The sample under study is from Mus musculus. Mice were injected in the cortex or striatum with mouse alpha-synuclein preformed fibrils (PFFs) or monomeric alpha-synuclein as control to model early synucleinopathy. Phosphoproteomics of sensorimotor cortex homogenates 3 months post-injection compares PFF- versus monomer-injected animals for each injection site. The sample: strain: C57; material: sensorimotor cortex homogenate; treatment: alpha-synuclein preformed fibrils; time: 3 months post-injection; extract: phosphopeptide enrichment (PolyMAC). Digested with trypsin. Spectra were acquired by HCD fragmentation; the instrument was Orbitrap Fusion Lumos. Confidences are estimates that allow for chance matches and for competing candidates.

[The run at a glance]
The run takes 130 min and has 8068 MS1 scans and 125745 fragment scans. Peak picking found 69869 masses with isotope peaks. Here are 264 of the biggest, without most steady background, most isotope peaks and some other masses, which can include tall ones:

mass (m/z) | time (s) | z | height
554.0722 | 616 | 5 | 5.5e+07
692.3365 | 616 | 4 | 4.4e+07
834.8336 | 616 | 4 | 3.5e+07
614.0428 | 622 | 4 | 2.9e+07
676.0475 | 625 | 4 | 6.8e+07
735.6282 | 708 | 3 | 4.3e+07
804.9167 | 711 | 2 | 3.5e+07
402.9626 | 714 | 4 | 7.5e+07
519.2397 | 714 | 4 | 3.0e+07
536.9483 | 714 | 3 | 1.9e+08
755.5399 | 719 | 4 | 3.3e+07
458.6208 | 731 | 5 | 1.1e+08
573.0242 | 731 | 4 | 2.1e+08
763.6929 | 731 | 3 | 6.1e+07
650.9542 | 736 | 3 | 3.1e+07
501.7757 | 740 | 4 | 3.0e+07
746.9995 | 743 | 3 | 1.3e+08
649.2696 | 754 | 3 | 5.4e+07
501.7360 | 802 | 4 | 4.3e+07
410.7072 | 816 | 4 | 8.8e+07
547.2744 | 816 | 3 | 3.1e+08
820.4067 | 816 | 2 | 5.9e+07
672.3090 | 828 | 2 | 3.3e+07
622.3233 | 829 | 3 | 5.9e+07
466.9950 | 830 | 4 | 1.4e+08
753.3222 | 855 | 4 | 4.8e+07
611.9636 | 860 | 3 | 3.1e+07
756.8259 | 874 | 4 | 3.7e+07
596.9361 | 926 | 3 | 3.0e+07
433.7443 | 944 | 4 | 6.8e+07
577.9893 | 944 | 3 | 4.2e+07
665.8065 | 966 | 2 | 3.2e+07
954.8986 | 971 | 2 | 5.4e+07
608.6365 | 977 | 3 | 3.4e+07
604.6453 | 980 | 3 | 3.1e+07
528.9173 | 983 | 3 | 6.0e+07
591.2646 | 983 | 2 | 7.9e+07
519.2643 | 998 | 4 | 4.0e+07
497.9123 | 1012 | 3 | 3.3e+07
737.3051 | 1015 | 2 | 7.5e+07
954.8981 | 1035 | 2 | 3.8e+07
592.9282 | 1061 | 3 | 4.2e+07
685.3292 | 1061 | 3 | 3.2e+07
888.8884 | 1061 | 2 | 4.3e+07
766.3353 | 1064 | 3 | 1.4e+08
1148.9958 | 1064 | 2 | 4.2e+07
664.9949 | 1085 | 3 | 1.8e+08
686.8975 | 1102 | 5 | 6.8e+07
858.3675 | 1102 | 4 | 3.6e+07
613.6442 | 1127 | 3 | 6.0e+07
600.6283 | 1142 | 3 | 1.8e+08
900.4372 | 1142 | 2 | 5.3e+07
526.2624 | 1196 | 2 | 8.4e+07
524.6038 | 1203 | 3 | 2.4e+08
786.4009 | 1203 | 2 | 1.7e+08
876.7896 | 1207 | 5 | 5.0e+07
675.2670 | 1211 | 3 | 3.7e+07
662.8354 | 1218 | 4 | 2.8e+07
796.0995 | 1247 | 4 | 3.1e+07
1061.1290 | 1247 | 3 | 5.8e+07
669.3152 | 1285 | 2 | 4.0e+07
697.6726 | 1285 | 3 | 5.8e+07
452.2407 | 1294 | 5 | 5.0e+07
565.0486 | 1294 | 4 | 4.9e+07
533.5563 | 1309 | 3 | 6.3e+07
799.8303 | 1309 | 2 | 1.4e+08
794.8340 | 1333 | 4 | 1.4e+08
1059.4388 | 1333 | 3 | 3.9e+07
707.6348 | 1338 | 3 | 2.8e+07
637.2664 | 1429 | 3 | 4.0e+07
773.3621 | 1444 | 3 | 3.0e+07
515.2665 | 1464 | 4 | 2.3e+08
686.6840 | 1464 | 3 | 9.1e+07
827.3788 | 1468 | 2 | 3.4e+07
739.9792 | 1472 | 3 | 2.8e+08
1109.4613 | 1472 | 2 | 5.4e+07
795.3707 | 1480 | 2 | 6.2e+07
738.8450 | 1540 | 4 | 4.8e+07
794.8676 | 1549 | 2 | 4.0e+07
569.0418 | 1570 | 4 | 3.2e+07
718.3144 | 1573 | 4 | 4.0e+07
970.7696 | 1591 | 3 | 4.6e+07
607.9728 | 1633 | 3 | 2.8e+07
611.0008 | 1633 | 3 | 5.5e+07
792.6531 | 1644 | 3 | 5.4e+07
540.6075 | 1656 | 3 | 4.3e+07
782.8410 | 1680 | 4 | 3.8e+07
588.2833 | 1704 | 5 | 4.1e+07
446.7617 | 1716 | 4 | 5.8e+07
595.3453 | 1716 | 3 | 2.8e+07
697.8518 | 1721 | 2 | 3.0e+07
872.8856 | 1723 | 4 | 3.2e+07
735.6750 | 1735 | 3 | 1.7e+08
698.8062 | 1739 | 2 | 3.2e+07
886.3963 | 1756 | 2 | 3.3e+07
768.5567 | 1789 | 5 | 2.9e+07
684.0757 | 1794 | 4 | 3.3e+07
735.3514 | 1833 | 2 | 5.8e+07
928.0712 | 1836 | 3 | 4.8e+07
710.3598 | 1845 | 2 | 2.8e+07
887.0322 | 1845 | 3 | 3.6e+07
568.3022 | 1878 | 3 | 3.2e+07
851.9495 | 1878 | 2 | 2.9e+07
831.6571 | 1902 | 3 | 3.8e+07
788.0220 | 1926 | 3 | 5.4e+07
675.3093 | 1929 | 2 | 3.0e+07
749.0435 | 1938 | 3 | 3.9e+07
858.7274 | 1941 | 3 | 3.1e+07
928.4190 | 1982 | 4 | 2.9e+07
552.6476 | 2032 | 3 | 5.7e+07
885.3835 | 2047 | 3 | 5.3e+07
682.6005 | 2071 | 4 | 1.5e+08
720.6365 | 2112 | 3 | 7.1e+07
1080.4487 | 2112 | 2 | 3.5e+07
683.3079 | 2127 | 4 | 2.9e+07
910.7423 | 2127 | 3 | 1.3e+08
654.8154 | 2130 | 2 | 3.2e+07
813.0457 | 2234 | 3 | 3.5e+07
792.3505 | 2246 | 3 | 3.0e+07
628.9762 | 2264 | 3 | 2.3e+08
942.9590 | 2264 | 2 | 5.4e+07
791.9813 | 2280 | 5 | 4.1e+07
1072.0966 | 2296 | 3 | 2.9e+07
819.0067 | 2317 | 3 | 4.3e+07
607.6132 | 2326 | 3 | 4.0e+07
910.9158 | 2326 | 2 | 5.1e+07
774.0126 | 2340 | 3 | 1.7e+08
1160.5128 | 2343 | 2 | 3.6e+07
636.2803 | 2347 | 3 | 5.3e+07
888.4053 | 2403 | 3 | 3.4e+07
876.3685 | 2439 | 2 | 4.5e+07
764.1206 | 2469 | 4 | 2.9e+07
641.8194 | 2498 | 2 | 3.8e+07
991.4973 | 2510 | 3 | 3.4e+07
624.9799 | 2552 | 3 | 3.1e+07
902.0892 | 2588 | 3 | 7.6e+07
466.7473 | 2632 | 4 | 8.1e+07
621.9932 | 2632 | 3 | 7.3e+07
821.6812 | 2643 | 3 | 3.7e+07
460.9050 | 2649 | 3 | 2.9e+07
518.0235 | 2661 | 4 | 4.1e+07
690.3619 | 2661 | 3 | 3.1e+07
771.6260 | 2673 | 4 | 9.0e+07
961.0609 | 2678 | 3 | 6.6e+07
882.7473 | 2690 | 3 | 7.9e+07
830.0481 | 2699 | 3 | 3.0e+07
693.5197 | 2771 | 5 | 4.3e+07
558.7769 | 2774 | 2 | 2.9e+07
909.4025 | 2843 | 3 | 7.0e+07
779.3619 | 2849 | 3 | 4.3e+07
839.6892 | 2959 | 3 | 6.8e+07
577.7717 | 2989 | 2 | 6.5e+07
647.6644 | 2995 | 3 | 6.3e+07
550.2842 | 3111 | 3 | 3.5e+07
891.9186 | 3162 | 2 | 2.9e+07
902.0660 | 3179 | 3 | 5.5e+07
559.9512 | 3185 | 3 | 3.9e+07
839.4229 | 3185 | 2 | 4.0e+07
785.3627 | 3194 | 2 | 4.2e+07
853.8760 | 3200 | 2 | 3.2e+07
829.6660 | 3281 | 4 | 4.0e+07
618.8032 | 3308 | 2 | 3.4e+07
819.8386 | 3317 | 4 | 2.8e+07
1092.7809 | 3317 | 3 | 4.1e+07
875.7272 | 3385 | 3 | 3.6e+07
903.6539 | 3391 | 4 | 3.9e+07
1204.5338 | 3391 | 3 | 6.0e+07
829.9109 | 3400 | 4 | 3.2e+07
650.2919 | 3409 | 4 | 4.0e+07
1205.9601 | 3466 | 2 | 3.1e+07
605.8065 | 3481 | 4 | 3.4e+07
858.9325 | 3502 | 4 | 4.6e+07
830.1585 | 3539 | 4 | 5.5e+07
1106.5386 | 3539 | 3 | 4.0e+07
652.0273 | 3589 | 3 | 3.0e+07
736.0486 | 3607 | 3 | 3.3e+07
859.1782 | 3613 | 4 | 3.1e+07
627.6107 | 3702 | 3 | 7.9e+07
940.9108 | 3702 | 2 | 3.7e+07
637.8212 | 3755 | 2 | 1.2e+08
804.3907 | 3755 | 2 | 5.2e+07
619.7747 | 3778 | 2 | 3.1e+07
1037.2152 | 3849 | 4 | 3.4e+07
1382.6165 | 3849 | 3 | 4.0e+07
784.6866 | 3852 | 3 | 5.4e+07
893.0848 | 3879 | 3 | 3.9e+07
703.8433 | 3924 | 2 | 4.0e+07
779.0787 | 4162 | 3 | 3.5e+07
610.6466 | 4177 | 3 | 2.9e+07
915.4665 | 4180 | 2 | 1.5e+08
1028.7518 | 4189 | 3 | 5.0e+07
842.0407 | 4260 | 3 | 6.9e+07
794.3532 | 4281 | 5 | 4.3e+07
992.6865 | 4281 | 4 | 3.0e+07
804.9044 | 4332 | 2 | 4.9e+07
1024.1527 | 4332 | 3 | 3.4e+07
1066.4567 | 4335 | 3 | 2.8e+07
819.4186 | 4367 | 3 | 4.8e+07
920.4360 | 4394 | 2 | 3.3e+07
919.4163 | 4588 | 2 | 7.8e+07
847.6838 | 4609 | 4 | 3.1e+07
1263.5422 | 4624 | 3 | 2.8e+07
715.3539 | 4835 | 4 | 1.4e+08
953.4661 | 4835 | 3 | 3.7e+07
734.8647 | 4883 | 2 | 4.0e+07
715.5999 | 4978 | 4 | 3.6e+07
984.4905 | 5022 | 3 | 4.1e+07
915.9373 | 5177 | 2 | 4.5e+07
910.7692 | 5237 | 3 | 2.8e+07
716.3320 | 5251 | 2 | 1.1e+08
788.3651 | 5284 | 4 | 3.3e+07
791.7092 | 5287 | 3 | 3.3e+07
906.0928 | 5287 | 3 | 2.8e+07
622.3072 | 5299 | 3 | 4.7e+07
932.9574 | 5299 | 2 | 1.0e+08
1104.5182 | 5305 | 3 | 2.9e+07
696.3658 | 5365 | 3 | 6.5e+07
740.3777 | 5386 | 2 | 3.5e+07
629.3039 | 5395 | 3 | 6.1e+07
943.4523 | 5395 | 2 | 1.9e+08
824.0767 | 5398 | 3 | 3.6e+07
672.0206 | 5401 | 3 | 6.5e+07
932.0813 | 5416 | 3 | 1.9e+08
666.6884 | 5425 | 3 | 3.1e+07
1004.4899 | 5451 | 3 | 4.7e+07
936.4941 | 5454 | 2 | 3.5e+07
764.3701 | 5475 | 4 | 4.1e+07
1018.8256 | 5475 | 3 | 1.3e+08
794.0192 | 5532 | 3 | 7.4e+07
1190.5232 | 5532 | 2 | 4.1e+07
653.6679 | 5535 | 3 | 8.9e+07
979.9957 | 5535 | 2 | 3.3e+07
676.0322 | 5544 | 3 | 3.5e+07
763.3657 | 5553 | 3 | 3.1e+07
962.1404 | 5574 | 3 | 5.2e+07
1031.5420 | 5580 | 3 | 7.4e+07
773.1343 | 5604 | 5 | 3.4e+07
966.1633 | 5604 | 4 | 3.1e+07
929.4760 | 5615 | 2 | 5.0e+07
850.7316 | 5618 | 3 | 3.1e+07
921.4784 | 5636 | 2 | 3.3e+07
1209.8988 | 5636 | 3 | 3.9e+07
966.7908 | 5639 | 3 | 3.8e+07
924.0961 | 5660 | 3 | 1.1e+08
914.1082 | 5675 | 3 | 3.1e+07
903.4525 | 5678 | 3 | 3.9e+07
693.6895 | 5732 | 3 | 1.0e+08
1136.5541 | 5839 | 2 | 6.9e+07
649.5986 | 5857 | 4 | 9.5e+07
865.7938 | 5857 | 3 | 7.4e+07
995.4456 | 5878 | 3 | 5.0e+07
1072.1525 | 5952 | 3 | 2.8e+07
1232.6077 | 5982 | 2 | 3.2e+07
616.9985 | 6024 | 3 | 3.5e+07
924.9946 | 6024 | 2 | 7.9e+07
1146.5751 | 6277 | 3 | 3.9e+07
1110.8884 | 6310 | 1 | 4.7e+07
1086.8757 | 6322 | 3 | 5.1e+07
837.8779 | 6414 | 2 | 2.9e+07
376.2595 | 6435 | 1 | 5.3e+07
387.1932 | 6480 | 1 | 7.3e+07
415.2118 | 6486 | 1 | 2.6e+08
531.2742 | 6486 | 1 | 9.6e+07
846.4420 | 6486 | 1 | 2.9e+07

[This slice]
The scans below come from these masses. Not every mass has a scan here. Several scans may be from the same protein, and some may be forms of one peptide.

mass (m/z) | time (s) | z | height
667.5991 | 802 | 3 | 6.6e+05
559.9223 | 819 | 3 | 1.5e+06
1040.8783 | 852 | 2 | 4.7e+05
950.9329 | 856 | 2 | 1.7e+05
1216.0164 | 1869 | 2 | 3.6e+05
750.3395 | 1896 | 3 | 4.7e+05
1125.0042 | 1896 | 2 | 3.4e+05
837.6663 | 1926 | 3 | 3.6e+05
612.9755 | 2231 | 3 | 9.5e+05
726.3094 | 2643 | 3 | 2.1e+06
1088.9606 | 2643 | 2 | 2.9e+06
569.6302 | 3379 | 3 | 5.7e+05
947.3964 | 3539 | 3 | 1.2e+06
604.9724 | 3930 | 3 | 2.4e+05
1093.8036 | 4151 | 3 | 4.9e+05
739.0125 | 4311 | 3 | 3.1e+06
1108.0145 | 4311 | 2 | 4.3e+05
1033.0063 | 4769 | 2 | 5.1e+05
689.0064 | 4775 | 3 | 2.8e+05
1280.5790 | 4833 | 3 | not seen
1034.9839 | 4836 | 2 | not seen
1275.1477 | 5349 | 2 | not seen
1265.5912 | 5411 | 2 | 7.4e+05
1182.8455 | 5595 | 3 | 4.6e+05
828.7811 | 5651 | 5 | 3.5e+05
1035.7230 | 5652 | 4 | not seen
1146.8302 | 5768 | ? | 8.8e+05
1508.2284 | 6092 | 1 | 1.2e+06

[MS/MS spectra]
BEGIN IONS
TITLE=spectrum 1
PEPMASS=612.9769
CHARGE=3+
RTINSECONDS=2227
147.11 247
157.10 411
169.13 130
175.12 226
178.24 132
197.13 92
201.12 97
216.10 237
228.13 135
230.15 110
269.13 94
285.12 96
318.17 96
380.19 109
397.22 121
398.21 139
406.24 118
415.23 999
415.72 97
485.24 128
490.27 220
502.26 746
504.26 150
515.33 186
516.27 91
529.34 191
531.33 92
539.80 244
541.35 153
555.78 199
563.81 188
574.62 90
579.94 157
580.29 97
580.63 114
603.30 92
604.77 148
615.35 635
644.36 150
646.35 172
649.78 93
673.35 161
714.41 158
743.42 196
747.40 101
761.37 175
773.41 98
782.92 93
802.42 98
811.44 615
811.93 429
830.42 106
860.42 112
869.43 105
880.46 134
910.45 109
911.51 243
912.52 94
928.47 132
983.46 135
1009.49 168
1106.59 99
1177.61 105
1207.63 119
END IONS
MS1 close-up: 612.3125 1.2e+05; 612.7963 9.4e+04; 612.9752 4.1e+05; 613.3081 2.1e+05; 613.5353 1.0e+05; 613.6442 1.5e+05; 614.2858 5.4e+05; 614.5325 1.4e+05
Plausible peptides:
1. VGASTKLDS(+79.97)SPVLSPGNK (45%)
2. VGASTKLDSS(+79.97)PVLSPGNK (35%)
3. VGAS(+79.97)TKLDSSPVLSPGNK (10%)
4. VGAST(+79.97)KLDSSPVLSPGNK (5%)
The doubt is over which residue is modified.
From: Misshapen-like kinase 1 (Mink1, Q9JM52)
Annotation for the leading candidate: 415.23 (y4) | 502.26 (y5) | 615.35 (y6) | 157.10 (b2) | 147.11 (y1) | 216.10 (internal GAS) | 714.41 (y7) | 398.21 (b5-H2O) | 228.13 (b3) | 928.47 (b10-H3PO4) | 397.22 (y4-H2O) | 406.24 (y8²⁺) | 860.42 (y17-H2O²⁺) | 869.43 (y17²⁺) | 318.17 (y3) | 269.13 (internal PGN)

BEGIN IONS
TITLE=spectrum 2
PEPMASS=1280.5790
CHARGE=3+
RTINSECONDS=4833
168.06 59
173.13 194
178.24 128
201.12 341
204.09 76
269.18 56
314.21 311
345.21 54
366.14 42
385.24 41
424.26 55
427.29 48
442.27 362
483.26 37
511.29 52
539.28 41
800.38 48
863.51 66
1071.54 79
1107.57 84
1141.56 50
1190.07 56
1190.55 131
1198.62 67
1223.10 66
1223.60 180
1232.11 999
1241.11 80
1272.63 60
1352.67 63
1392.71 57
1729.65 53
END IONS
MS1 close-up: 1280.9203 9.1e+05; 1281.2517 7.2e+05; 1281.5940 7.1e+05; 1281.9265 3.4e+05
Plausible peptides:
1. SLLLADSNGYTNLPDVVQPSHS(+79.97)PTENSKGQS(+79.97)PPTK isolated at M+1 (30%)
2. SLLLADSNGYTNLPDVVQPS(+79.97)HSPTENSKGQS(+79.97)PPTK isolated at M+1 (10%)
3. SLLLADSNGY(+79.97)TNLPDVVQPSHSPTENSKGQS(+79.97)PPTK isolated at M+1 (5%)
4. SLLLADS(+79.97)NGYTNLPDVVQPSHSPTENSKGQS(+79.97)PPTK isolated at M+1 (5%)
5. other (50%)
The doubt is over which residue is modified.
From: Misshapen-like kinase 1 (Mink1, Q9JM52), if the peptide is right
Annotation for the leading candidate: 442.27 (y4) | 201.12 (b2) | 314.21 (b3) | 173.13 (a2) | 1352.67 (y13-H3PO4) | 424.26 (y4-H2O) | 345.21 (y3) | 511.29 (y5-H3PO4) | 427.29 (b4) | 539.28 (internal PDVVQ)

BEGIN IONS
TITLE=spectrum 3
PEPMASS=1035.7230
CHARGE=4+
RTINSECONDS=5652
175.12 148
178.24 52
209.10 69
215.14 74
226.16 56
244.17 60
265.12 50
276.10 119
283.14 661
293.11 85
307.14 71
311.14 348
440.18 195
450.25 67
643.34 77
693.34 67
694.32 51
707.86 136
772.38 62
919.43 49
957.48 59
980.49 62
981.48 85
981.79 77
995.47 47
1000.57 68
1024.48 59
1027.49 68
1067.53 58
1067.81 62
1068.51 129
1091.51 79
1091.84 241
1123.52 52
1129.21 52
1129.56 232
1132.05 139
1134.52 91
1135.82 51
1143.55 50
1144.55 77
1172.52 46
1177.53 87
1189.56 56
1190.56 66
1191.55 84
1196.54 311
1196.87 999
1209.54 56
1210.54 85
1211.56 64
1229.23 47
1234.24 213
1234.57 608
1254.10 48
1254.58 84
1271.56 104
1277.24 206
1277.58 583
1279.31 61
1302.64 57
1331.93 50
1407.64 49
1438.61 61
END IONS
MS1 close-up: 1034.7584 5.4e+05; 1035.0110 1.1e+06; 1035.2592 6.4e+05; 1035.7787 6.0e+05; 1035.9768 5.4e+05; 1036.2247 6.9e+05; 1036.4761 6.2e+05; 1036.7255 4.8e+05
Plausible peptides:
1. FYELGEEAMEMFREDEGYIKEEERPLPENEFQR (99%)
From: Potassium voltage-gated channel subfamily A member 2 (Kcna2, P63141)
Annotation: 1196.87 (y29³⁺ 13C) | 283.14 (a2) | 1234.57 (y30³⁺ 13C) | 1277.58 (y31³⁺ 13C) | 311.14 (b2) | 1196.54 (y29³⁺) | 1091.84 (y26³⁺ 13C) | 1129.56 (y9) | 1234.24 (y30³⁺) | 1277.24 (y31³⁺) | 440.18 (b3) | 175.12 (y1) | 1132.05 (y18²⁺) | 707.86 (y11²⁺) | 1134.52 (y27³⁺) | 1177.53 (y28³⁺) | 293.11 (internal YE) | 1091.51 (y26³⁺) | 643.34 (y10²⁺) | 450.25 (y3) | 693.34 (y5) | 1067.81 (y25³⁺) | 772.38 (y12²⁺) | 957.48 (y15²⁺) | 1067.53 (y17²⁺) | 1189.56 (y19²⁺) | 265.12 (internal YE-CO) | 919.43 (y7) | 1254.10 (y20²⁺)

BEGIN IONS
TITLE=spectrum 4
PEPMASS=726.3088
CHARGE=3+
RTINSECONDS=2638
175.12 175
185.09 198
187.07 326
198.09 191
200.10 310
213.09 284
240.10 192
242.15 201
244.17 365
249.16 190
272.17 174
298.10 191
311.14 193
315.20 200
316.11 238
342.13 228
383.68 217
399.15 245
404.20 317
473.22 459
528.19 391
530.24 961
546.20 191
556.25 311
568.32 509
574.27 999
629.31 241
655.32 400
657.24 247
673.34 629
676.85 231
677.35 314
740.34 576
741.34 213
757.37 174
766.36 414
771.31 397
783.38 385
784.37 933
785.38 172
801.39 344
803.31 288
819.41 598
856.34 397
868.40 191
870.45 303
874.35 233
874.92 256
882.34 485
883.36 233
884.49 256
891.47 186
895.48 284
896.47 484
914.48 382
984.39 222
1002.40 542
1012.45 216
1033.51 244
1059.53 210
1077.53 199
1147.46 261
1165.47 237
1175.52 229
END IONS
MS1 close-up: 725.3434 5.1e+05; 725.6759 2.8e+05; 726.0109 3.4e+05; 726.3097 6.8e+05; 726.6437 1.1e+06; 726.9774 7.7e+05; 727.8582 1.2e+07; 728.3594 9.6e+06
Plausible peptides:
1. ETEGEEQAQYLQVTS(+79.97)C(+57.02)PK (98%)
From: Potassium voltage-gated channel subfamily A member 2 (Kcna2, P63141)
Annotation: 574.27 (y5-H3PO4) | 673.34 (y6-H3PO4) | 1002.40 (b9) | 882.34 (y7-NH3) | 473.22 (y4-H3PO4) | 771.31 (y6) | 856.34 (b8-H2O) | 528.19 (b5-H2O) | 914.48 (y8-H3PO4) | 244.17 (y2) | 801.39 (y7-H3PO4) | 187.07 (internal EG) | 404.20 (y3) | 200.10 (internal QA) | 803.31 (b7) | 213.09 (b2-H2O) | 1147.46 (b10-H2O) | 657.24 (b6-H2O) | 399.15 (b4-H2O) | 316.11 (internal EGE) | 1165.47 (b10) | 1175.52 (y9) | 342.13 (b3-H2O) | 984.39 (b9-H2O) | 1012.45 (y8) | 242.15 (internal LQ) | 1077.53 (y9-H3PO4) | 546.20 (b5) | 298.10 (internal EGE-H2O)

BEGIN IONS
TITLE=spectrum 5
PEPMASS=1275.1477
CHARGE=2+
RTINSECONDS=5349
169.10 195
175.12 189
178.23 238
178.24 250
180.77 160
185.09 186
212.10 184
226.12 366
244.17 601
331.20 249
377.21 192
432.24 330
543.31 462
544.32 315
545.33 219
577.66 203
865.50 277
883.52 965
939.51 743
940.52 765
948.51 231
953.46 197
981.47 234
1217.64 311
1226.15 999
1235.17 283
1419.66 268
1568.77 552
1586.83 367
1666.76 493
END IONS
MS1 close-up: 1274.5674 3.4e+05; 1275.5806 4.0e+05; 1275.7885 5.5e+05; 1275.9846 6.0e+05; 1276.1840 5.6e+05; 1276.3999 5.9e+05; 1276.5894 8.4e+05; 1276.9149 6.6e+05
Plausible peptides:
1. AVS(+79.97)EVSINRSLDSLDPAGLLTSPK (25%)
2. AVSEVS(+79.97)INRSLDSLDPAGLLTSPK (15%)
3. AVSEVSINRSLDS(+79.97)LDPAGLLTSPK (10%)
4. AVSEVSINRS(+79.97)LDSLDPAGLLTSPK (10%)
5. other (40%)
The doubt is over which residue is modified.
From: Disks large-associated protein 1 (Dlgap1, Q9D415), if the peptide is right
Annotation for the leading candidate: 1226.15 (precursor-H3PO4²⁺) | 883.52 (y9) | 940.52 (y18-NH3²⁺) | 244.17 (y2) | 1568.77 (b15-H3PO4) | 1666.76 (b15) | 226.12 (internal PAG) | 432.24 (y4) | 865.50 (y9-H2O) | 331.20 (y3) | 545.33 (y5) | 169.10 (internal PA) | 185.09 (internal SP)

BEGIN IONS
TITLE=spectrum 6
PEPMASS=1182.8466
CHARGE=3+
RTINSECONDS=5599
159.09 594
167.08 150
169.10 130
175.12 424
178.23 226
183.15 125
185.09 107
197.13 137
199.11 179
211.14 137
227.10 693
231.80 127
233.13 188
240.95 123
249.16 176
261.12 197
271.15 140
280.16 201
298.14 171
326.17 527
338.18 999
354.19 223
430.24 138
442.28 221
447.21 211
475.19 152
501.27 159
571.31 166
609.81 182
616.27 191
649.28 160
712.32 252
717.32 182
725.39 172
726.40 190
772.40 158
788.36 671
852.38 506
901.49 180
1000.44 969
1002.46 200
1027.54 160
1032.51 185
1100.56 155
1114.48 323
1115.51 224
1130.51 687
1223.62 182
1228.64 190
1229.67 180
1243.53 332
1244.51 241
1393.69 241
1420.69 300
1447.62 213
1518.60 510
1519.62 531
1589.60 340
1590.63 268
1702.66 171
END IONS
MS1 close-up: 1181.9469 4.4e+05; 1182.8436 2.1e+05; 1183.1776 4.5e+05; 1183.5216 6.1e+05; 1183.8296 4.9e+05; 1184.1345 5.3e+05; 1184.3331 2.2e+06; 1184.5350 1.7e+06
Plausible peptides:
1. RNT(+79.97)FIGTPYWMAPEVIAC(+57.02)DENPDATYDYR isolated at M+1 (95%)
From: Misshapen-like kinase 1 (Mink1, Q9JM52) (or a close relative)
Annotation: 338.18 (y2) | 1000.44 (y8) | 227.10 (internal PE) | 1130.51 (b9) | 788.36 (y6) | 159.09 (immonium W) | 326.17 (internal PEV) | 1518.60 (y12) | 852.38 (b7-H2O) | 175.12 (y1) | 1589.60 (y13) | 1243.53 (y10) | 1114.48 (y9) | 1420.69 (b12-H3PO4) | 712.32 (b5) | 354.19 (b3-H3PO4) | 1447.62 (b11) | 447.21 (internal PYW) | 261.12 (internal PY) | 616.27 (y4) | 233.13 (internal PY-CO) | 1032.51 (b9-H3PO4) | 609.81 (b10-H3PO4²⁺) | 717.32 (y5) | 199.11 (internal TP) | 298.14 (internal APE) | 649.28 (internal PYWMA) | 501.27 (b4-H3PO4) | 772.40 (b7-H3PO4) | 271.15 (b2)

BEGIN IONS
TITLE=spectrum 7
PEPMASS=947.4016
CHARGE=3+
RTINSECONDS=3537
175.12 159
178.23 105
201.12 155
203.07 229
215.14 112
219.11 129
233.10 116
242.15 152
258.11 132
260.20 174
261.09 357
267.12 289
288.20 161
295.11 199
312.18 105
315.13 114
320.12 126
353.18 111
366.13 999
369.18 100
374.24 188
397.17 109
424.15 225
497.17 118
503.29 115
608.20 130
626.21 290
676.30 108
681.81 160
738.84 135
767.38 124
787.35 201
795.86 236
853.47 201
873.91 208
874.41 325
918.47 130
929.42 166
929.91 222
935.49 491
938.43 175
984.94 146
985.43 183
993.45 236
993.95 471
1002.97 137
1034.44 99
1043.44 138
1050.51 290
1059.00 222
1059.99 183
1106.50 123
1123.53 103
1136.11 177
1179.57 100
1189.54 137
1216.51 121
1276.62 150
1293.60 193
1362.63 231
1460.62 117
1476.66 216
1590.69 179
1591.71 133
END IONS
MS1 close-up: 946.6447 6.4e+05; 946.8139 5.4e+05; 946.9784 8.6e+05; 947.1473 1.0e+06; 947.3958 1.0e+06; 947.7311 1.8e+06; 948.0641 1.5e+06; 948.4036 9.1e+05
Plausible peptides:
1. SDYMEIQEGVNNS(+79.97)NEDFREENLK (90%)
From: Potassium voltage-gated channel subfamily A member 2 (Kcna2, P63141)
Annotation: 366.13 (b3) | 935.49 (y7) | 261.09 (internal ME) | 874.41 (y15-H3PO4²⁺ 13C) | 626.21 (b5) | 1050.51 (y8) | 267.12 (internal YM-CO) | 795.86 (y13-H3PO4²⁺) | 1362.63 (y11-H3PO4) | 203.07 (b2) | 424.15 (internal YME) | 1059.00 (y18-H3PO4²⁺) | 1476.66 (y12-H3PO4) | 873.91 (y15-H3PO4²⁺) | 295.11 (internal YM) | 1293.60 (y10) | 374.24 (y3) | 1590.69 (y13-H3PO4) | 938.43 (y16-H3PO4²⁺) | 260.20 (y2) | 681.81 (y11-H3PO4²⁺) | 242.15 (internal IQ) | 738.84 (y12-H3PO4²⁺) | 258.11 (internal QE) | 608.20 (b5-H2O) | 918.47 (y7-NH3) | 497.17 (b4) | 1460.62 (y11) | 233.10 (internal ME-CO) | 503.29 (y4) | 315.13 (internal QEG) | 1123.53 (y19-H3PO4²⁺) | 1179.57 (y9)

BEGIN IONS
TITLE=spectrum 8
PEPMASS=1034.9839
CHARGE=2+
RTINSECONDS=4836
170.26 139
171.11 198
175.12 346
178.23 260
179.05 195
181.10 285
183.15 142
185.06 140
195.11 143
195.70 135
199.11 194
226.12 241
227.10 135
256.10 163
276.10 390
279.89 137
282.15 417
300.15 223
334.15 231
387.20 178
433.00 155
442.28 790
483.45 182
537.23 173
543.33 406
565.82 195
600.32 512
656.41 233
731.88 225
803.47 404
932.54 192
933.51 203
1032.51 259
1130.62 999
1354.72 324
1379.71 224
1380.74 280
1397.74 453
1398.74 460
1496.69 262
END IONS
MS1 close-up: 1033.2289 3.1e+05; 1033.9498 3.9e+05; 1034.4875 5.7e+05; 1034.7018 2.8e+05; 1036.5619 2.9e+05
Plausible peptides:
1. DSAPTTPTS(+79.97)PTEFLTPGLR isolated at M+1 (80%)
2. DSAPTTPT(+79.97)SPTEFLTPGLR isolated at M+1 (5%)
3. DSAPTT(+79.97)PTSPTEFLTPGLR isolated at M+1 (5%)
The doubt is over which residue is modified.
From: Sacsin (Sacs, Q9JLC8)
Annotation for the leading candidate: 1130.62 (y10) | 442.28 (y4) | 600.32 (y11-H3PO4²⁺) | 1398.74 (y13-H3PO4 13C) | 1397.74 (y13-H3PO4) | 282.15 (internal PTT-H2O) | 543.33 (y5) | 803.47 (y7) | 175.12 (y1) | 181.10 (internal PT-H2O) | 656.41 (y6) | 300.15 (internal PTT) | 171.11 (internal GL) | 565.82 (y10²⁺) | 199.11 (internal PT) | 932.54 (y8) | 256.10 (b3-H2O) | 185.06 (b2-H2O)

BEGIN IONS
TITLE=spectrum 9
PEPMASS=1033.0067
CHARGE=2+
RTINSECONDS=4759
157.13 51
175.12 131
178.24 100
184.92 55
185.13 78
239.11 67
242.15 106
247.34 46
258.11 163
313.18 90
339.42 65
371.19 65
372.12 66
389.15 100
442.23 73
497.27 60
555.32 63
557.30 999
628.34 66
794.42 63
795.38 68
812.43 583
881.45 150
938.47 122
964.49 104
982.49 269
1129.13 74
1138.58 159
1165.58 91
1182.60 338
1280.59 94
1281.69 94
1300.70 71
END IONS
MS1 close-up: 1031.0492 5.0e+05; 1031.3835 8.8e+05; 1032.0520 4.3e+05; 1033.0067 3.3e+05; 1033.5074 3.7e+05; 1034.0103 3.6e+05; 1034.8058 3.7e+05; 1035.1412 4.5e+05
Plausible peptides:
1. LAIQEMVSLTS(+79.97)PSAPPTSR (98%)
From: Liprin-alpha-2 (Ppfia2, Q8BSS9)
Annotation: 557.30 (y5) | 812.43 (y8) | 1182.60 (y12-H3PO4) | 982.49 (y10-H3PO4) | 258.11 (internal QE) | 881.45 (y9-H3PO4) | 175.12 (y1) | 242.15 (internal IQ) | 389.15 (internal QEM) | 1280.59 (y12) | 1281.69 (y13-H3PO4) | 313.18 (internal AIQ) | 185.13 (b2) | 442.23 (internal AIQE) | 628.34 (y6) | 371.19 (internal IQE) | 555.32 (b5) | 794.42 (y8-H2O) | 157.13 (a2)

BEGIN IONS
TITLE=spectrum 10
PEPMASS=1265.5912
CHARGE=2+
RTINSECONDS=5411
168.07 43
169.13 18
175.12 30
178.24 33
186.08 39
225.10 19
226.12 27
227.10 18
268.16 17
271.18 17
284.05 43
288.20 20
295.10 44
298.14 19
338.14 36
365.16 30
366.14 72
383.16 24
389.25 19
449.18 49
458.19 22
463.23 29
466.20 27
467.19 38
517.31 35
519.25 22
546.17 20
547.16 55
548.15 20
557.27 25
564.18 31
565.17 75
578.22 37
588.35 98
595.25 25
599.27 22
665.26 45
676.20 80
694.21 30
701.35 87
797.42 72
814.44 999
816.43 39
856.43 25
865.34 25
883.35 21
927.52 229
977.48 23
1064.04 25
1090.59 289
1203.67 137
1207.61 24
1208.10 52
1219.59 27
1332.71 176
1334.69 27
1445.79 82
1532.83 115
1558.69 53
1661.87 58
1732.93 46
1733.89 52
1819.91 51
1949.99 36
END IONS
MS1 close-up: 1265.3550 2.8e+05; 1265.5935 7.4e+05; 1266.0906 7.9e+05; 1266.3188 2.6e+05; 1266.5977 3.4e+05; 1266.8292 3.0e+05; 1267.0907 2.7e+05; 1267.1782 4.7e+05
Plausible peptides:
1. QNS(+79.97)ATESAESIEIYIPEAQTRL (85%)
2. QNSAT(+79.97)ESAESIEIYIPEAQTRL (15%)
The doubt is over which residue is modified.
From: Disks large-associated protein 1 (Dlgap1, Q9D415)
Annotation for the leading candidate: 814.44 (y7) | 1090.59 (y9) | 927.52 (y8) | 1332.71 (y11) | 1203.67 (y10) | 1532.83 (y13) | 588.35 (y5) | 1445.79 (y12) | 565.17 (b5-NH3) | 797.42 (y7-NH3) | 1661.87 (y14) | 517.31 (y4) | 564.18 (b5-H2O) | 694.21 (b6-NH3) | 383.16 (b4-H3PO4) | 288.20 (y2) | 225.10 (b2-H2O) | 298.14 (internal PEA) | 389.25 (y3) | 227.10 (internal PE) | 271.18 (y2-NH3)

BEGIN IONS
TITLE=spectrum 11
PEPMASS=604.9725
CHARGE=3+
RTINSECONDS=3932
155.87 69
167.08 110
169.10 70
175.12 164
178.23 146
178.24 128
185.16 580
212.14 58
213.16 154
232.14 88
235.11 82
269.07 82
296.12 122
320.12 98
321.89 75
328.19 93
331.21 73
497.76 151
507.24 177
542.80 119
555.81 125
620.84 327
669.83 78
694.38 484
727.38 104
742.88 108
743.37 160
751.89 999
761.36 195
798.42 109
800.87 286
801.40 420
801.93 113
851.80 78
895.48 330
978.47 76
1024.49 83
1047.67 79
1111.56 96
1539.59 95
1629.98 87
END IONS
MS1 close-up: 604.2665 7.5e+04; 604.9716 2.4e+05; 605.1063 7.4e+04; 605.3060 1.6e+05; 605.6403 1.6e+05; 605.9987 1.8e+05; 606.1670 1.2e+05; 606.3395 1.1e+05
Plausible peptides:
1. LVDFGVSAQLDRT(+79.97)VGR (65%)
2. LVDFGVS(+79.97)AQLDRTVGR (35%)
The doubt is over which residue is modified.
From: Misshapen-like kinase 1 (Mink1, Q9JM52) (or a close relative)
Annotation for the leading candidate: 751.89 (y14-H3PO4²⁺) | 185.16 (a2) | 694.38 (y13-H3PO4²⁺) | 620.84 (y12-H3PO4²⁺) | 800.87 (y14²⁺) | 175.12 (y1) | 213.16 (b2) | 320.12 (internal DFG) | 328.19 (b3) | 232.14 (y2) | 1024.49 (y8) | 669.83 (y12²⁺) | 331.21 (y3)

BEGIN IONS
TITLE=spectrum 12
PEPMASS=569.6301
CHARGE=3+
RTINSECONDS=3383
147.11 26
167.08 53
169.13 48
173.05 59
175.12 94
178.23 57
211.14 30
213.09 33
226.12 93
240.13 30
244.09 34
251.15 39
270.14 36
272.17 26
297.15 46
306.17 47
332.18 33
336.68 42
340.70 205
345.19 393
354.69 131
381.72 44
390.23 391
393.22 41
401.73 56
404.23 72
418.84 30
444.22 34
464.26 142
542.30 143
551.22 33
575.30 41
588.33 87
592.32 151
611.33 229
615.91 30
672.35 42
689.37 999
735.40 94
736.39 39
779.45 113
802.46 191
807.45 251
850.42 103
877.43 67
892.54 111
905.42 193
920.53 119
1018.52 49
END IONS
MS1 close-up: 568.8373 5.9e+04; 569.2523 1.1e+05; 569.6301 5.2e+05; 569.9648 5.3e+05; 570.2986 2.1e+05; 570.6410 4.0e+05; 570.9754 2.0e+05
Plausible peptides:
1. RLASNS(+79.97)PVLPQAFAR (99%)
From: 26S proteasome non-ATPase regulatory subunit 9 (Psmd9, Q9CR00)
Annotation: 689.37 (y6) | 345.19 (y6²⁺) | 807.45 (b8-H3PO4) | 611.33 (b6-H3PO4) | 905.42 (b8) | 802.46 (y7) | 592.32 (y5) | 542.30 (b5) | 464.26 (y4) | 354.69 (b7-H3PO4²⁺) | 920.53 (b9-H3PO4) | 175.12 (y1) | 226.12 (internal PQ) | 404.23 (b8-H3PO4²⁺) | 877.43 (a8) | 401.73 (y7²⁺) | 306.17 (b6-H3PO4²⁺) | 297.15 (internal PQA) | 672.35 (y6-NH3) | 336.68 (y6-NH3²⁺) | 393.22 (y3) | 575.30 (y5-NH3) | 444.22 (internal PQAF) | 211.14 (internal LP)

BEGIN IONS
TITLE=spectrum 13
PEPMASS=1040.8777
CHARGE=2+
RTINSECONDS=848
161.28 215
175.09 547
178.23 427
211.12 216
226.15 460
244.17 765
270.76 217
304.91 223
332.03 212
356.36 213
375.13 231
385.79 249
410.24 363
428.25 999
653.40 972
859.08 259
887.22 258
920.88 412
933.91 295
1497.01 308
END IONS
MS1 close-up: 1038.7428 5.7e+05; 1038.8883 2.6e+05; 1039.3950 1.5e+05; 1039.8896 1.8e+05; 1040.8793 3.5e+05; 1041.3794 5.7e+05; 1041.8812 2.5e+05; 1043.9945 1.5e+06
Plausible peptides:
1. AMGDEDSGDS(+79.97)DTS(+79.97)PKPSPK (30%)
2. AMGDEDS(+79.97)GDSDTS(+79.97)PKPSPK (10%)
3. AMGDEDSGDSDT(+79.97)S(+79.97)PKPSPK (10%)
4. other (50%)
The doubt is over which residue is modified.
From: Disks large-associated protein 1 (Dlgap1, Q9D415), if the peptide is right
Annotation for the leading candidate: 428.25 (y4) | 653.40 (y6) | 244.17 (y2) | 175.09 (a2) | 226.15 (y2-H2O) | 410.24 (y4-H2O) | 375.13 (b4)

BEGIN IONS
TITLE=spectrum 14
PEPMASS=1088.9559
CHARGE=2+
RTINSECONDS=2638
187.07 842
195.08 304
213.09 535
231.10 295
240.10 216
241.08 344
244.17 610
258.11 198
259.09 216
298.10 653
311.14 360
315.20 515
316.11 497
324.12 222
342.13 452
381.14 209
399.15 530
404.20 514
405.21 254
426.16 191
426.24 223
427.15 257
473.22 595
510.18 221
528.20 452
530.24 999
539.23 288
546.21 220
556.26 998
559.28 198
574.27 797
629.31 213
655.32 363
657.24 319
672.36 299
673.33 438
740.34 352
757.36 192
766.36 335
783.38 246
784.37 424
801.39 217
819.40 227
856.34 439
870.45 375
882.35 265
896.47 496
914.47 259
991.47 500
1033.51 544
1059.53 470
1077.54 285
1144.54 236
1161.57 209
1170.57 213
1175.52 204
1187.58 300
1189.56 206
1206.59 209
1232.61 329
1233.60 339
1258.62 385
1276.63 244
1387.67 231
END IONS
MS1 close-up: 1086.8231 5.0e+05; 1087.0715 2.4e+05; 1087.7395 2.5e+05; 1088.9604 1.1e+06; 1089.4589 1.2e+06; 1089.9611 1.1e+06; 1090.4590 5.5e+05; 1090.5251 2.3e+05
The same neutral mass as scan 4, in a different charge state and at about the same time. Shared peaks include that scan's b5, y2, y3 and y9.
Plausible peptides:
1. ETEGEEQAQYLQVTS(+79.97)C(+57.02)PK (98%)
From: Potassium voltage-gated channel subfamily A member 2 (Kcna2, P63141)
Annotation: 574.27 (y5-H3PO4) | 298.10 (internal EGE-H2O) | 244.17 (y2) | 473.22 (y4-H3PO4) | 213.09 (b2-H2O) | 399.15 (b4-H2O) | 404.20 (y3) | 316.11 (internal EGE) | 528.20 (b5-H2O) | 342.13 (b3-H2O) | 856.34 (b8-H2O) | 673.33 (y6-H3PO4) | 657.24 (b6-H2O) | 231.10 (b2) | 1077.54 (y9-H3PO4) | 882.35 (y7-NH3) | 405.21 (internal QYL) | 1276.63 (y11-H3PO4) | 546.21 (b5) | 801.39 (y7-H3PO4) | 1175.52 (y9)

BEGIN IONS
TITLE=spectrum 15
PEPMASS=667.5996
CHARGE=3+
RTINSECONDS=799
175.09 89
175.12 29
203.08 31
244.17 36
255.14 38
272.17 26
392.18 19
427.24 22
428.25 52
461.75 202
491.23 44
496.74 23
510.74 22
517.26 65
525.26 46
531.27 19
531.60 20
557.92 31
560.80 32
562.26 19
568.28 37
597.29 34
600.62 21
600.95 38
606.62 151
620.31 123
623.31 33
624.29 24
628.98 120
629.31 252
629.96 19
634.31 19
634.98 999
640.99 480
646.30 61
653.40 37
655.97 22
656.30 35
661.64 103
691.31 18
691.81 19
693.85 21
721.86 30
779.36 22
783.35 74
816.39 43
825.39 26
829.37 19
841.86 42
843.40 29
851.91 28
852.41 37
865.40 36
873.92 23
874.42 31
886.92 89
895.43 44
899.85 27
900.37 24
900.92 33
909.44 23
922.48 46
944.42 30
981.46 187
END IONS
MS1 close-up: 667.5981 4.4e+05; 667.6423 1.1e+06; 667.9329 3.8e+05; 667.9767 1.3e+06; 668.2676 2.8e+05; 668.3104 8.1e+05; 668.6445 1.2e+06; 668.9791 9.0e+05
Plausible peptides:
1. AMGDEDSGDSDTS(+79.97)PKPSPK (55%)
2. AMGDEDSGDS(+79.97)DTSPKPSPK (20%)
3. AMGDEDSGDSDT(+79.97)SPKPSPK (10%)
4. other (15%)
The doubt is over which residue is modified.
From: Disks large-associated protein 1 (Dlgap1, Q9D415)
Annotation for the leading candidate: 175.09 (a2) | 428.25 (y4) | 653.40 (y6) | 244.17 (y2) | 203.08 (b2) | 899.85 (y17²⁺) | 691.81 (y13²⁺) | 562.26 (y10²⁺)

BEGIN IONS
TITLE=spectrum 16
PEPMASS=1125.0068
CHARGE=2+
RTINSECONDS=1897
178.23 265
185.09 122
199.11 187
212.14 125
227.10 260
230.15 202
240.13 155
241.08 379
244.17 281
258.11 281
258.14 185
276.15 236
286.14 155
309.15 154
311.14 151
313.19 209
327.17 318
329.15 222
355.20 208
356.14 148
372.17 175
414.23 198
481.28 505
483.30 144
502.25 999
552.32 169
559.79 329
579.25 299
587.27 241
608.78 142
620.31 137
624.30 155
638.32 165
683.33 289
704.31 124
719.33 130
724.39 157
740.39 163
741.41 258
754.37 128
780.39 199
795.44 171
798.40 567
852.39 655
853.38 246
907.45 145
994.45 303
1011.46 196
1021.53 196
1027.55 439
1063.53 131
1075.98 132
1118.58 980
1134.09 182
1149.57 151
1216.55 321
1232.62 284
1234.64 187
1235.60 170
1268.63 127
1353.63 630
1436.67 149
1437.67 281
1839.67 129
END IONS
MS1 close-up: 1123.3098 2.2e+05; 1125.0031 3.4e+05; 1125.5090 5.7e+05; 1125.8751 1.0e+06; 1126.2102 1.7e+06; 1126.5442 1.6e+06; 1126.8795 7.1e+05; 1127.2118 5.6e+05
Plausible peptides:
1. (+42.01)-SELNTKT(+79.97)PPAANQASDPEEK (90%)
From: Purkinje cell protein 4-like protein 1 (Pcp4l1, Q6W8Q3)
Annotation: 502.25 (y4) | 1353.63 (y13) | 798.40 (b7-H3PO4) | 241.08 (b2-H2O) | 587.27 (b5) | 276.15 (y2) | 258.14 (y2-H2O) | 372.17 (b3) | 240.13 (internal PAA) | 1436.67 (y14-H3PO4) | 356.14 (internal PEE) | 1063.53 (b10-H3PO4) | 704.31 (y6)

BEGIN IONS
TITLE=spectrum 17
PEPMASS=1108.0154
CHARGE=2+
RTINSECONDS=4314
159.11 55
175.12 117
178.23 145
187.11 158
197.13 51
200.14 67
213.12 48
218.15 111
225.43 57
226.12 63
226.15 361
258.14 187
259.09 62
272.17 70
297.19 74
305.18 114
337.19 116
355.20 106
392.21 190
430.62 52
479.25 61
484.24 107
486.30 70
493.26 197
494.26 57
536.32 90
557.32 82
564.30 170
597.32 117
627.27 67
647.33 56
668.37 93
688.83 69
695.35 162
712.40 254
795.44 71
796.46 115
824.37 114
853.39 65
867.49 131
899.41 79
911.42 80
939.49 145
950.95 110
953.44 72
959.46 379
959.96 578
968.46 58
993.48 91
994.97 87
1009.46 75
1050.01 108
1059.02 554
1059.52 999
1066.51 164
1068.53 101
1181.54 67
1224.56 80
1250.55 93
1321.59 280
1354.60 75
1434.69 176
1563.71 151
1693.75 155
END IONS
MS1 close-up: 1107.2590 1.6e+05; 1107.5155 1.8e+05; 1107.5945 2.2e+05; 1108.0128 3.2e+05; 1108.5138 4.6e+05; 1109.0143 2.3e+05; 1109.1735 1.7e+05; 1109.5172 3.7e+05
Plausible peptides:
1. KAPKEELAS(+79.97)DLEEMATSSAK (99%)
From: Nucleolar protein 56 (Nop56, Q9D6Z1)
Annotation: 1059.52 (precursor-H3PO4²⁺ 13C) | 959.96 (y18-H3PO4²⁺ 13C) | 1059.02 (precursor-H3PO4²⁺) | 959.46 (y18-H3PO4²⁺) | 226.15 (internal PK) | 1321.59 (y13-H3PO4) | 493.26 (y5) | 392.21 (y4) | 258.14 (internal KE) | 1434.69 (y14-H3PO4) | 564.30 (y6) | 1066.51 (y10) | 695.35 (y7) | 1563.71 (y15-H3PO4) | 867.49 (b8) | 597.32 (internal PKEEL) | 337.19 (internal PKE-H2O) | 796.46 (b7) | 305.18 (y3) | 824.37 (y8) | 218.15 (y2) | 484.24 (internal PKEE) | 355.20 (internal PKE) | 1250.55 (y12-H3PO4) | 536.32 (b5-H2O) | 994.97 (y19-H3PO4²⁺) | 297.19 (b3) | 953.44 (y9) | 200.14 (b2) | 1181.54 (y11) | 853.39 (b15-NH3²⁺) | 259.09 (internal EE) | 647.33 (b12-H3PO4²⁺)

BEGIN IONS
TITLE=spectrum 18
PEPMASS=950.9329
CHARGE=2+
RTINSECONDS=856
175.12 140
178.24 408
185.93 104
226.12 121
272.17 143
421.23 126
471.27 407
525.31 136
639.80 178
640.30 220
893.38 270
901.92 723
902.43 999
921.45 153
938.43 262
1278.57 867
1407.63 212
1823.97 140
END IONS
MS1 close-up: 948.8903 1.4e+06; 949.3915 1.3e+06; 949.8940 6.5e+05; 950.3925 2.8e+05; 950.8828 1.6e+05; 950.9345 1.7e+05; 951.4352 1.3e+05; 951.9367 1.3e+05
Plausible peptides:
1. KVS(+79.97)VEPQDSHQDAQPR (90%)
From: Solute carrier organic anion transporter family member 2B1 (Slco2b1, Q8BXB6)
Annotation: 1278.57 (y11) | 471.27 (y4) | 938.43 (y8) | 640.30 (y11²⁺ 13C) | 1407.63 (y12) | 639.80 (y11²⁺) | 272.17 (y2) | 175.12 (y1) | 525.31 (b5-H3PO4) | 226.12 (internal PQ)

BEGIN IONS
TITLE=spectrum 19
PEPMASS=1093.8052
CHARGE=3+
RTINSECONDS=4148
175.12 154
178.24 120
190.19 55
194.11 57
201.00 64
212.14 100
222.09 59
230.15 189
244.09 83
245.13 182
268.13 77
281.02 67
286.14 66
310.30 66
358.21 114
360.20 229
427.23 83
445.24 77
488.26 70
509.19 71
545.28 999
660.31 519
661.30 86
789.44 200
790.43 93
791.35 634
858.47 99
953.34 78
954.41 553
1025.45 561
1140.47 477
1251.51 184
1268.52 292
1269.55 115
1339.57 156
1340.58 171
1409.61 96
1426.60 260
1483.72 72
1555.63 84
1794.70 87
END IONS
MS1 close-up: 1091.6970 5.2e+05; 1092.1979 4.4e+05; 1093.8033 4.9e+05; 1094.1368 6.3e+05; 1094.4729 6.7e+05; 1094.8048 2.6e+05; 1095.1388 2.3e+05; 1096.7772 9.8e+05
Plausible peptides:
1. TTTKPFIS(+79.97)IT(+79.97)AQSSTESAQDAYMDGQGQR (30%)
2. TTTKPFIS(+79.97)ITAQS(+79.97)STESAQDAYMDGQGQR (20%)
3. TTTKPFIS(+79.97)ITAQSS(+79.97)TESAQDAYMDGQGQR (10%)
4. TTTKPFISIT(+79.97)AQS(+79.97)STESAQDAYMDGQGQR (10%)
5. other (30%)
The doubt is over which residue is modified.
From: Disks large-associated protein 1 (Dlgap1, Q9D415), if the peptide is right
Annotation for the leading candidate: 545.28 (y5) | 791.35 (y7) | 1025.45 (y9) | 954.41 (y8) | 660.31 (y6) | 1140.47 (y10) | 1268.52 (y11) | 1426.60 (y13) | 360.20 (y3) | 789.44 (b7) | 230.15 (internal TK) | 1251.51 (y11-NH3) | 245.13 (internal PF) | 1340.58 (y12 13C) | 1339.57 (y12) | 175.12 (y1) | 358.21 (internal PFI) | 212.14 (internal TK-H2O) | 858.47 (b8-H3PO4) | 661.30 (b11²⁺) | 244.09 (internal QD) | 488.26 (y4) | 286.14 (b3-H2O)

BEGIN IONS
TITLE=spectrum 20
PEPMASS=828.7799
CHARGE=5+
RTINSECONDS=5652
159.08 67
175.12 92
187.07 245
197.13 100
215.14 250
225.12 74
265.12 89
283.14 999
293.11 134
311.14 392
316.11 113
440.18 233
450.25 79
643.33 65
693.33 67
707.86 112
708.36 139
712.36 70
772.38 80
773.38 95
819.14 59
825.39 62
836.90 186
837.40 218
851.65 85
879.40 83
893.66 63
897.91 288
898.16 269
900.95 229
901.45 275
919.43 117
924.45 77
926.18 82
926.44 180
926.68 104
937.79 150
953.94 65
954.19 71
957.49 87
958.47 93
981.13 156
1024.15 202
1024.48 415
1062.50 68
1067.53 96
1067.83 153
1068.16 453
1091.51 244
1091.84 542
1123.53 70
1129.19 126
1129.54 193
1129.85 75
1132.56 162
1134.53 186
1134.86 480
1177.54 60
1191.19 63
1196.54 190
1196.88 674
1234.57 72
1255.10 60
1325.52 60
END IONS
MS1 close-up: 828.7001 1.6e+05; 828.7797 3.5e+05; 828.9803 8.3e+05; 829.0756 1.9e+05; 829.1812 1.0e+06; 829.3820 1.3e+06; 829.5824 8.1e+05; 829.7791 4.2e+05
Same neutral mass as scan 3, in a different charge state and at about the same time. Shared peaks include scan 3's y12²⁺, y15²⁺, y17²⁺, y25³⁺, y26³⁺, y27³⁺, y28³⁺ and y29³⁺.
Plausible peptides:
1. FYELGEEAMEMFREDEGYIKEEERPLPENEFQR (99%)
From: Potassium voltage-gated channel subfamily A member 2 (Kcna2, P63141)
Annotation: 283.14 (a2) | 1196.88 (y29³⁺ 13C) | 1091.84 (y26³⁺ 13C) | 1134.86 (y27³⁺ 13C) | 1068.16 (y25³⁺ 13C) | 1024.48 (y24³⁺ 13C) | 311.14 (b2) | 901.45 (y14²⁺ 13C) | 1091.51 (y26³⁺) | 440.18 (b3) | 900.95 (y14²⁺) | 837.40 (y13²⁺ 13C) | 1024.15 (y24³⁺) | 1196.54 (y29³⁺) | 1134.53 (y27³⁺) | 836.90 (y13²⁺) | 981.13 (y23³⁺) | 1067.83 (y25³⁺) | 708.36 (y11²⁺ 13C) | 919.43 (y7) | 316.11 (internal GEE) | 707.86 (y11²⁺) | 1067.53 (y17²⁺) | 175.12 (y1) | 957.49 (y15²⁺) | 772.38 (y12²⁺) | 450.25 (y3) | 1123.53 (y18-NH3²⁺) | 693.33 (y5) | 643.33 (y10²⁺) | 825.39 (precursor-NH3⁵⁺) | 1177.54 (y28³⁺)

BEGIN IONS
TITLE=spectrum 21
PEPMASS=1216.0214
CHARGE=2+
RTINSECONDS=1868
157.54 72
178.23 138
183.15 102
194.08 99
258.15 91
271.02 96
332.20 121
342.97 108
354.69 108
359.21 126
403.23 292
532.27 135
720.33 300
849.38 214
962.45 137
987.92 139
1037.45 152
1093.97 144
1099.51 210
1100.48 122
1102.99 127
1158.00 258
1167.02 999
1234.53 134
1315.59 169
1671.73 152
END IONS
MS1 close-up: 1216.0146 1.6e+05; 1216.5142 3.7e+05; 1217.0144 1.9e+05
Plausible peptides:
1. KMVSSEGS(+79.97)TESEHLEGMEAGQK (40%)
2. KMVSS(+79.97)EGSTESEHLEGMEAGQK (20%)
3. KMVS(+79.97)SEGSTESEHLEGMEAGQK (15%)
4. KMVSSEGST(+79.97)ESEHLEGMEAGQK (10%)
The doubt is over which residue is modified.
From: Liprin-alpha-2 (Ppfia2, Q8BSS9)
Annotation for the leading candidate: 1167.02 (precursor-H3PO4²⁺) | 720.33 (y7) | 403.23 (y4) | 849.38 (y8) | 1099.51 (y10) | 1315.59 (y12) | 1671.73 (y16-H3PO4) | 1037.45 (y20-H3PO4²⁺) | 1093.97 (b21-H3PO4²⁺) | 987.92 (y19-H3PO4²⁺) | 962.45 (y9) | 532.27 (y5) | 1234.53 (b12-H3PO4) | 1102.99 (y21-H3PO4²⁺) | 359.21 (b3) | 332.20 (y3) | 258.15 (y2-NH3)

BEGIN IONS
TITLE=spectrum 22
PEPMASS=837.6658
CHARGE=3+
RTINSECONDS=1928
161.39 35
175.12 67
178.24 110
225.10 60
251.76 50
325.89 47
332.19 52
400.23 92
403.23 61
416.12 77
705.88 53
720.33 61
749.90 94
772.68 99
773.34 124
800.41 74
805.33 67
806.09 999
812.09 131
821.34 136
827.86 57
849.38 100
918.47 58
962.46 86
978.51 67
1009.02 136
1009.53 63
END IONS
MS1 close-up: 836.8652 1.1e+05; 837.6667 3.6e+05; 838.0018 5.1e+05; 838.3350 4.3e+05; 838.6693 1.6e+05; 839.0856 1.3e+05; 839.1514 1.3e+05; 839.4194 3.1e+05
Plausible peptides:
1. KMVSS(+79.97)EGS(+79.97)TESEHLEGMEAGQK (25%)
2. KMVS(+79.97)SEGS(+79.97)TESEHLEGMEAGQK (25%)
3. KMVS(+79.97)S(+79.97)EGSTESEHLEGMEAGQK (20%)
4. other (30%)
The doubt is over which residue is modified.
From: Liprin-alpha-2 (Ppfia2, Q8BSS9), if the peptide is right
Annotation for the leading candidate: 773.34 (y14²⁺) | 849.38 (y8) | 962.46 (y9) | 720.33 (y7) | 403.23 (y4) | 332.19 (y3)

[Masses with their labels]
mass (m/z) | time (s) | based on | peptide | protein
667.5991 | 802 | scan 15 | AMGDEDSGDSDTS(+79.97)PKPSPK (site uncertain) | Dlgap1
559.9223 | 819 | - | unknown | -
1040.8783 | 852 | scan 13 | AMGDEDSGDS(+79.97)DTS(+79.97)PKPSPK (only a guess) | Dlgap1, if the peptide is right
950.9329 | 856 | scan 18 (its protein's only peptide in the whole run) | KVS(+79.97)VEPQDSHQDAQPR | Slco2b1 (rests on one peptide)
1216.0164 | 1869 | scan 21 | KMVSSEGS(+79.97)TESEHLEGMEAGQK (site uncertain) | Ppfia2
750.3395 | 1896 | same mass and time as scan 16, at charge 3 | (+42.01)-SELNTKT(+79.97)PPAANQASDPEEK | Pcp4l1
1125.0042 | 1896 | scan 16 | (+42.01)-SELNTKT(+79.97)PPAANQASDPEEK | Pcp4l1
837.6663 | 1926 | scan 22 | KMVSS(+79.97)EGS(+79.97)TESEHLEGMEAGQK (only a guess) | Ppfia2, if the peptide is right
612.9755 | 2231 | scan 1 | VGASTKLDS(+79.97)SPVLSPGNK (site uncertain) | Mink1
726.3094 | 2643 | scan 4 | ETEGEEQAQYLQVTS(+79.97)C(+57.02)PK | Kcna2
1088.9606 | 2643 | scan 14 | ETEGEEQAQYLQVTS(+79.97)C(+57.02)PK | Kcna2
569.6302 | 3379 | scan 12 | RLASNS(+79.97)PVLPQAFAR | Psmd9
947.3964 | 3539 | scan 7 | SDYMEIQEGVNNS(+79.97)NEDFREENLK | Kcna2
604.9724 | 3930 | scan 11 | LVDFGVSAQLDRT(+79.97)VGR (site uncertain) | Mink1 (or a close relative)
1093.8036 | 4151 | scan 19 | TTTKPFIS(+79.97)IT(+79.97)AQSSTESAQDAYMDGQGQR (only a guess) | Dlgap1, if the peptide is right
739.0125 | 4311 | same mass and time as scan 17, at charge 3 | KAPKEELAS(+79.97)DLEEMATSSAK | Nop56
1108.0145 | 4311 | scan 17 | KAPKEELAS(+79.97)DLEEMATSSAK | Nop56
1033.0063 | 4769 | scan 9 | LAIQEMVSLTS(+79.97)PSAPPTSR | Ppfia2
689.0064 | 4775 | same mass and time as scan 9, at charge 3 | LAIQEMVSLTS(+79.97)PSAPPTSR | Ppfia2
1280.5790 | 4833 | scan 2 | SLLLADSNGYTNLPDVVQPSHS(+79.97)PTENSKGQS(+79.97)PPTK isolated at M+1 (only a guess) | Mink1, if the peptide is right
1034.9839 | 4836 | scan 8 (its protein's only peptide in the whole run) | DSAPTTPTS(+79.97)PTEFLTPGLR isolated at M+1 (site uncertain) | Sacs (rests on one peptide)
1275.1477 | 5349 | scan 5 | AVS(+79.97)EVSINRSLDSLDPAGLLTSPK (only a guess) | Dlgap1, if the peptide is right
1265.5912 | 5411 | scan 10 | QNS(+79.97)ATESAESIEIYIPEAQTRL (site uncertain) | Dlgap1
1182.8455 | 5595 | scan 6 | RNT(+79.97)FIGTPYWMAPEVIAC(+57.02)DENPDATYDYR isolated at M+1 | Mink1 (or a close relative)
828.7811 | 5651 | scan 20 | FYELGEEAMEMFREDEGYIKEEERPLPENEFQR | Kcna2
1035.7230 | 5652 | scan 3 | FYELGEEAMEMFREDEGYIKEEERPLPENEFQR | Kcna2
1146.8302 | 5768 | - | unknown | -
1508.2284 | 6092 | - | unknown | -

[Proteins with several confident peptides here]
- Scans 1, 6 and 11: 3 peptides of Misshapen-like kinase 1 (Mink1, Q9JM52). These scans cover residues 169-213 and 737-754 of its 1308 residues. 2 of the peptides could also come from a close relative. Scan 2 may belong here too.
- Scans 3, 4, 7, 14 and 20: 3 peptides of Potassium voltage-gated channel subfamily A member 2 (Kcna2, P63141). These scans cover residues 115-147, 420-437 and 456-478 of its 499 residues.
- Scans 9 and 21: 2 peptides of Liprin-alpha-2 (Ppfia2, Q8BSS9). These scans cover residues 229-250 and 956-974 of its 1257 residues. Scan 22 may belong here too.
- Scans 10 and 15: 2 peptides of Disks large-associated protein 1 (Dlgap1, Q9D415). These scans cover residues 356-374 and 971-992 of its 992 residues. Scans 5, 13 and 19 may belong here too.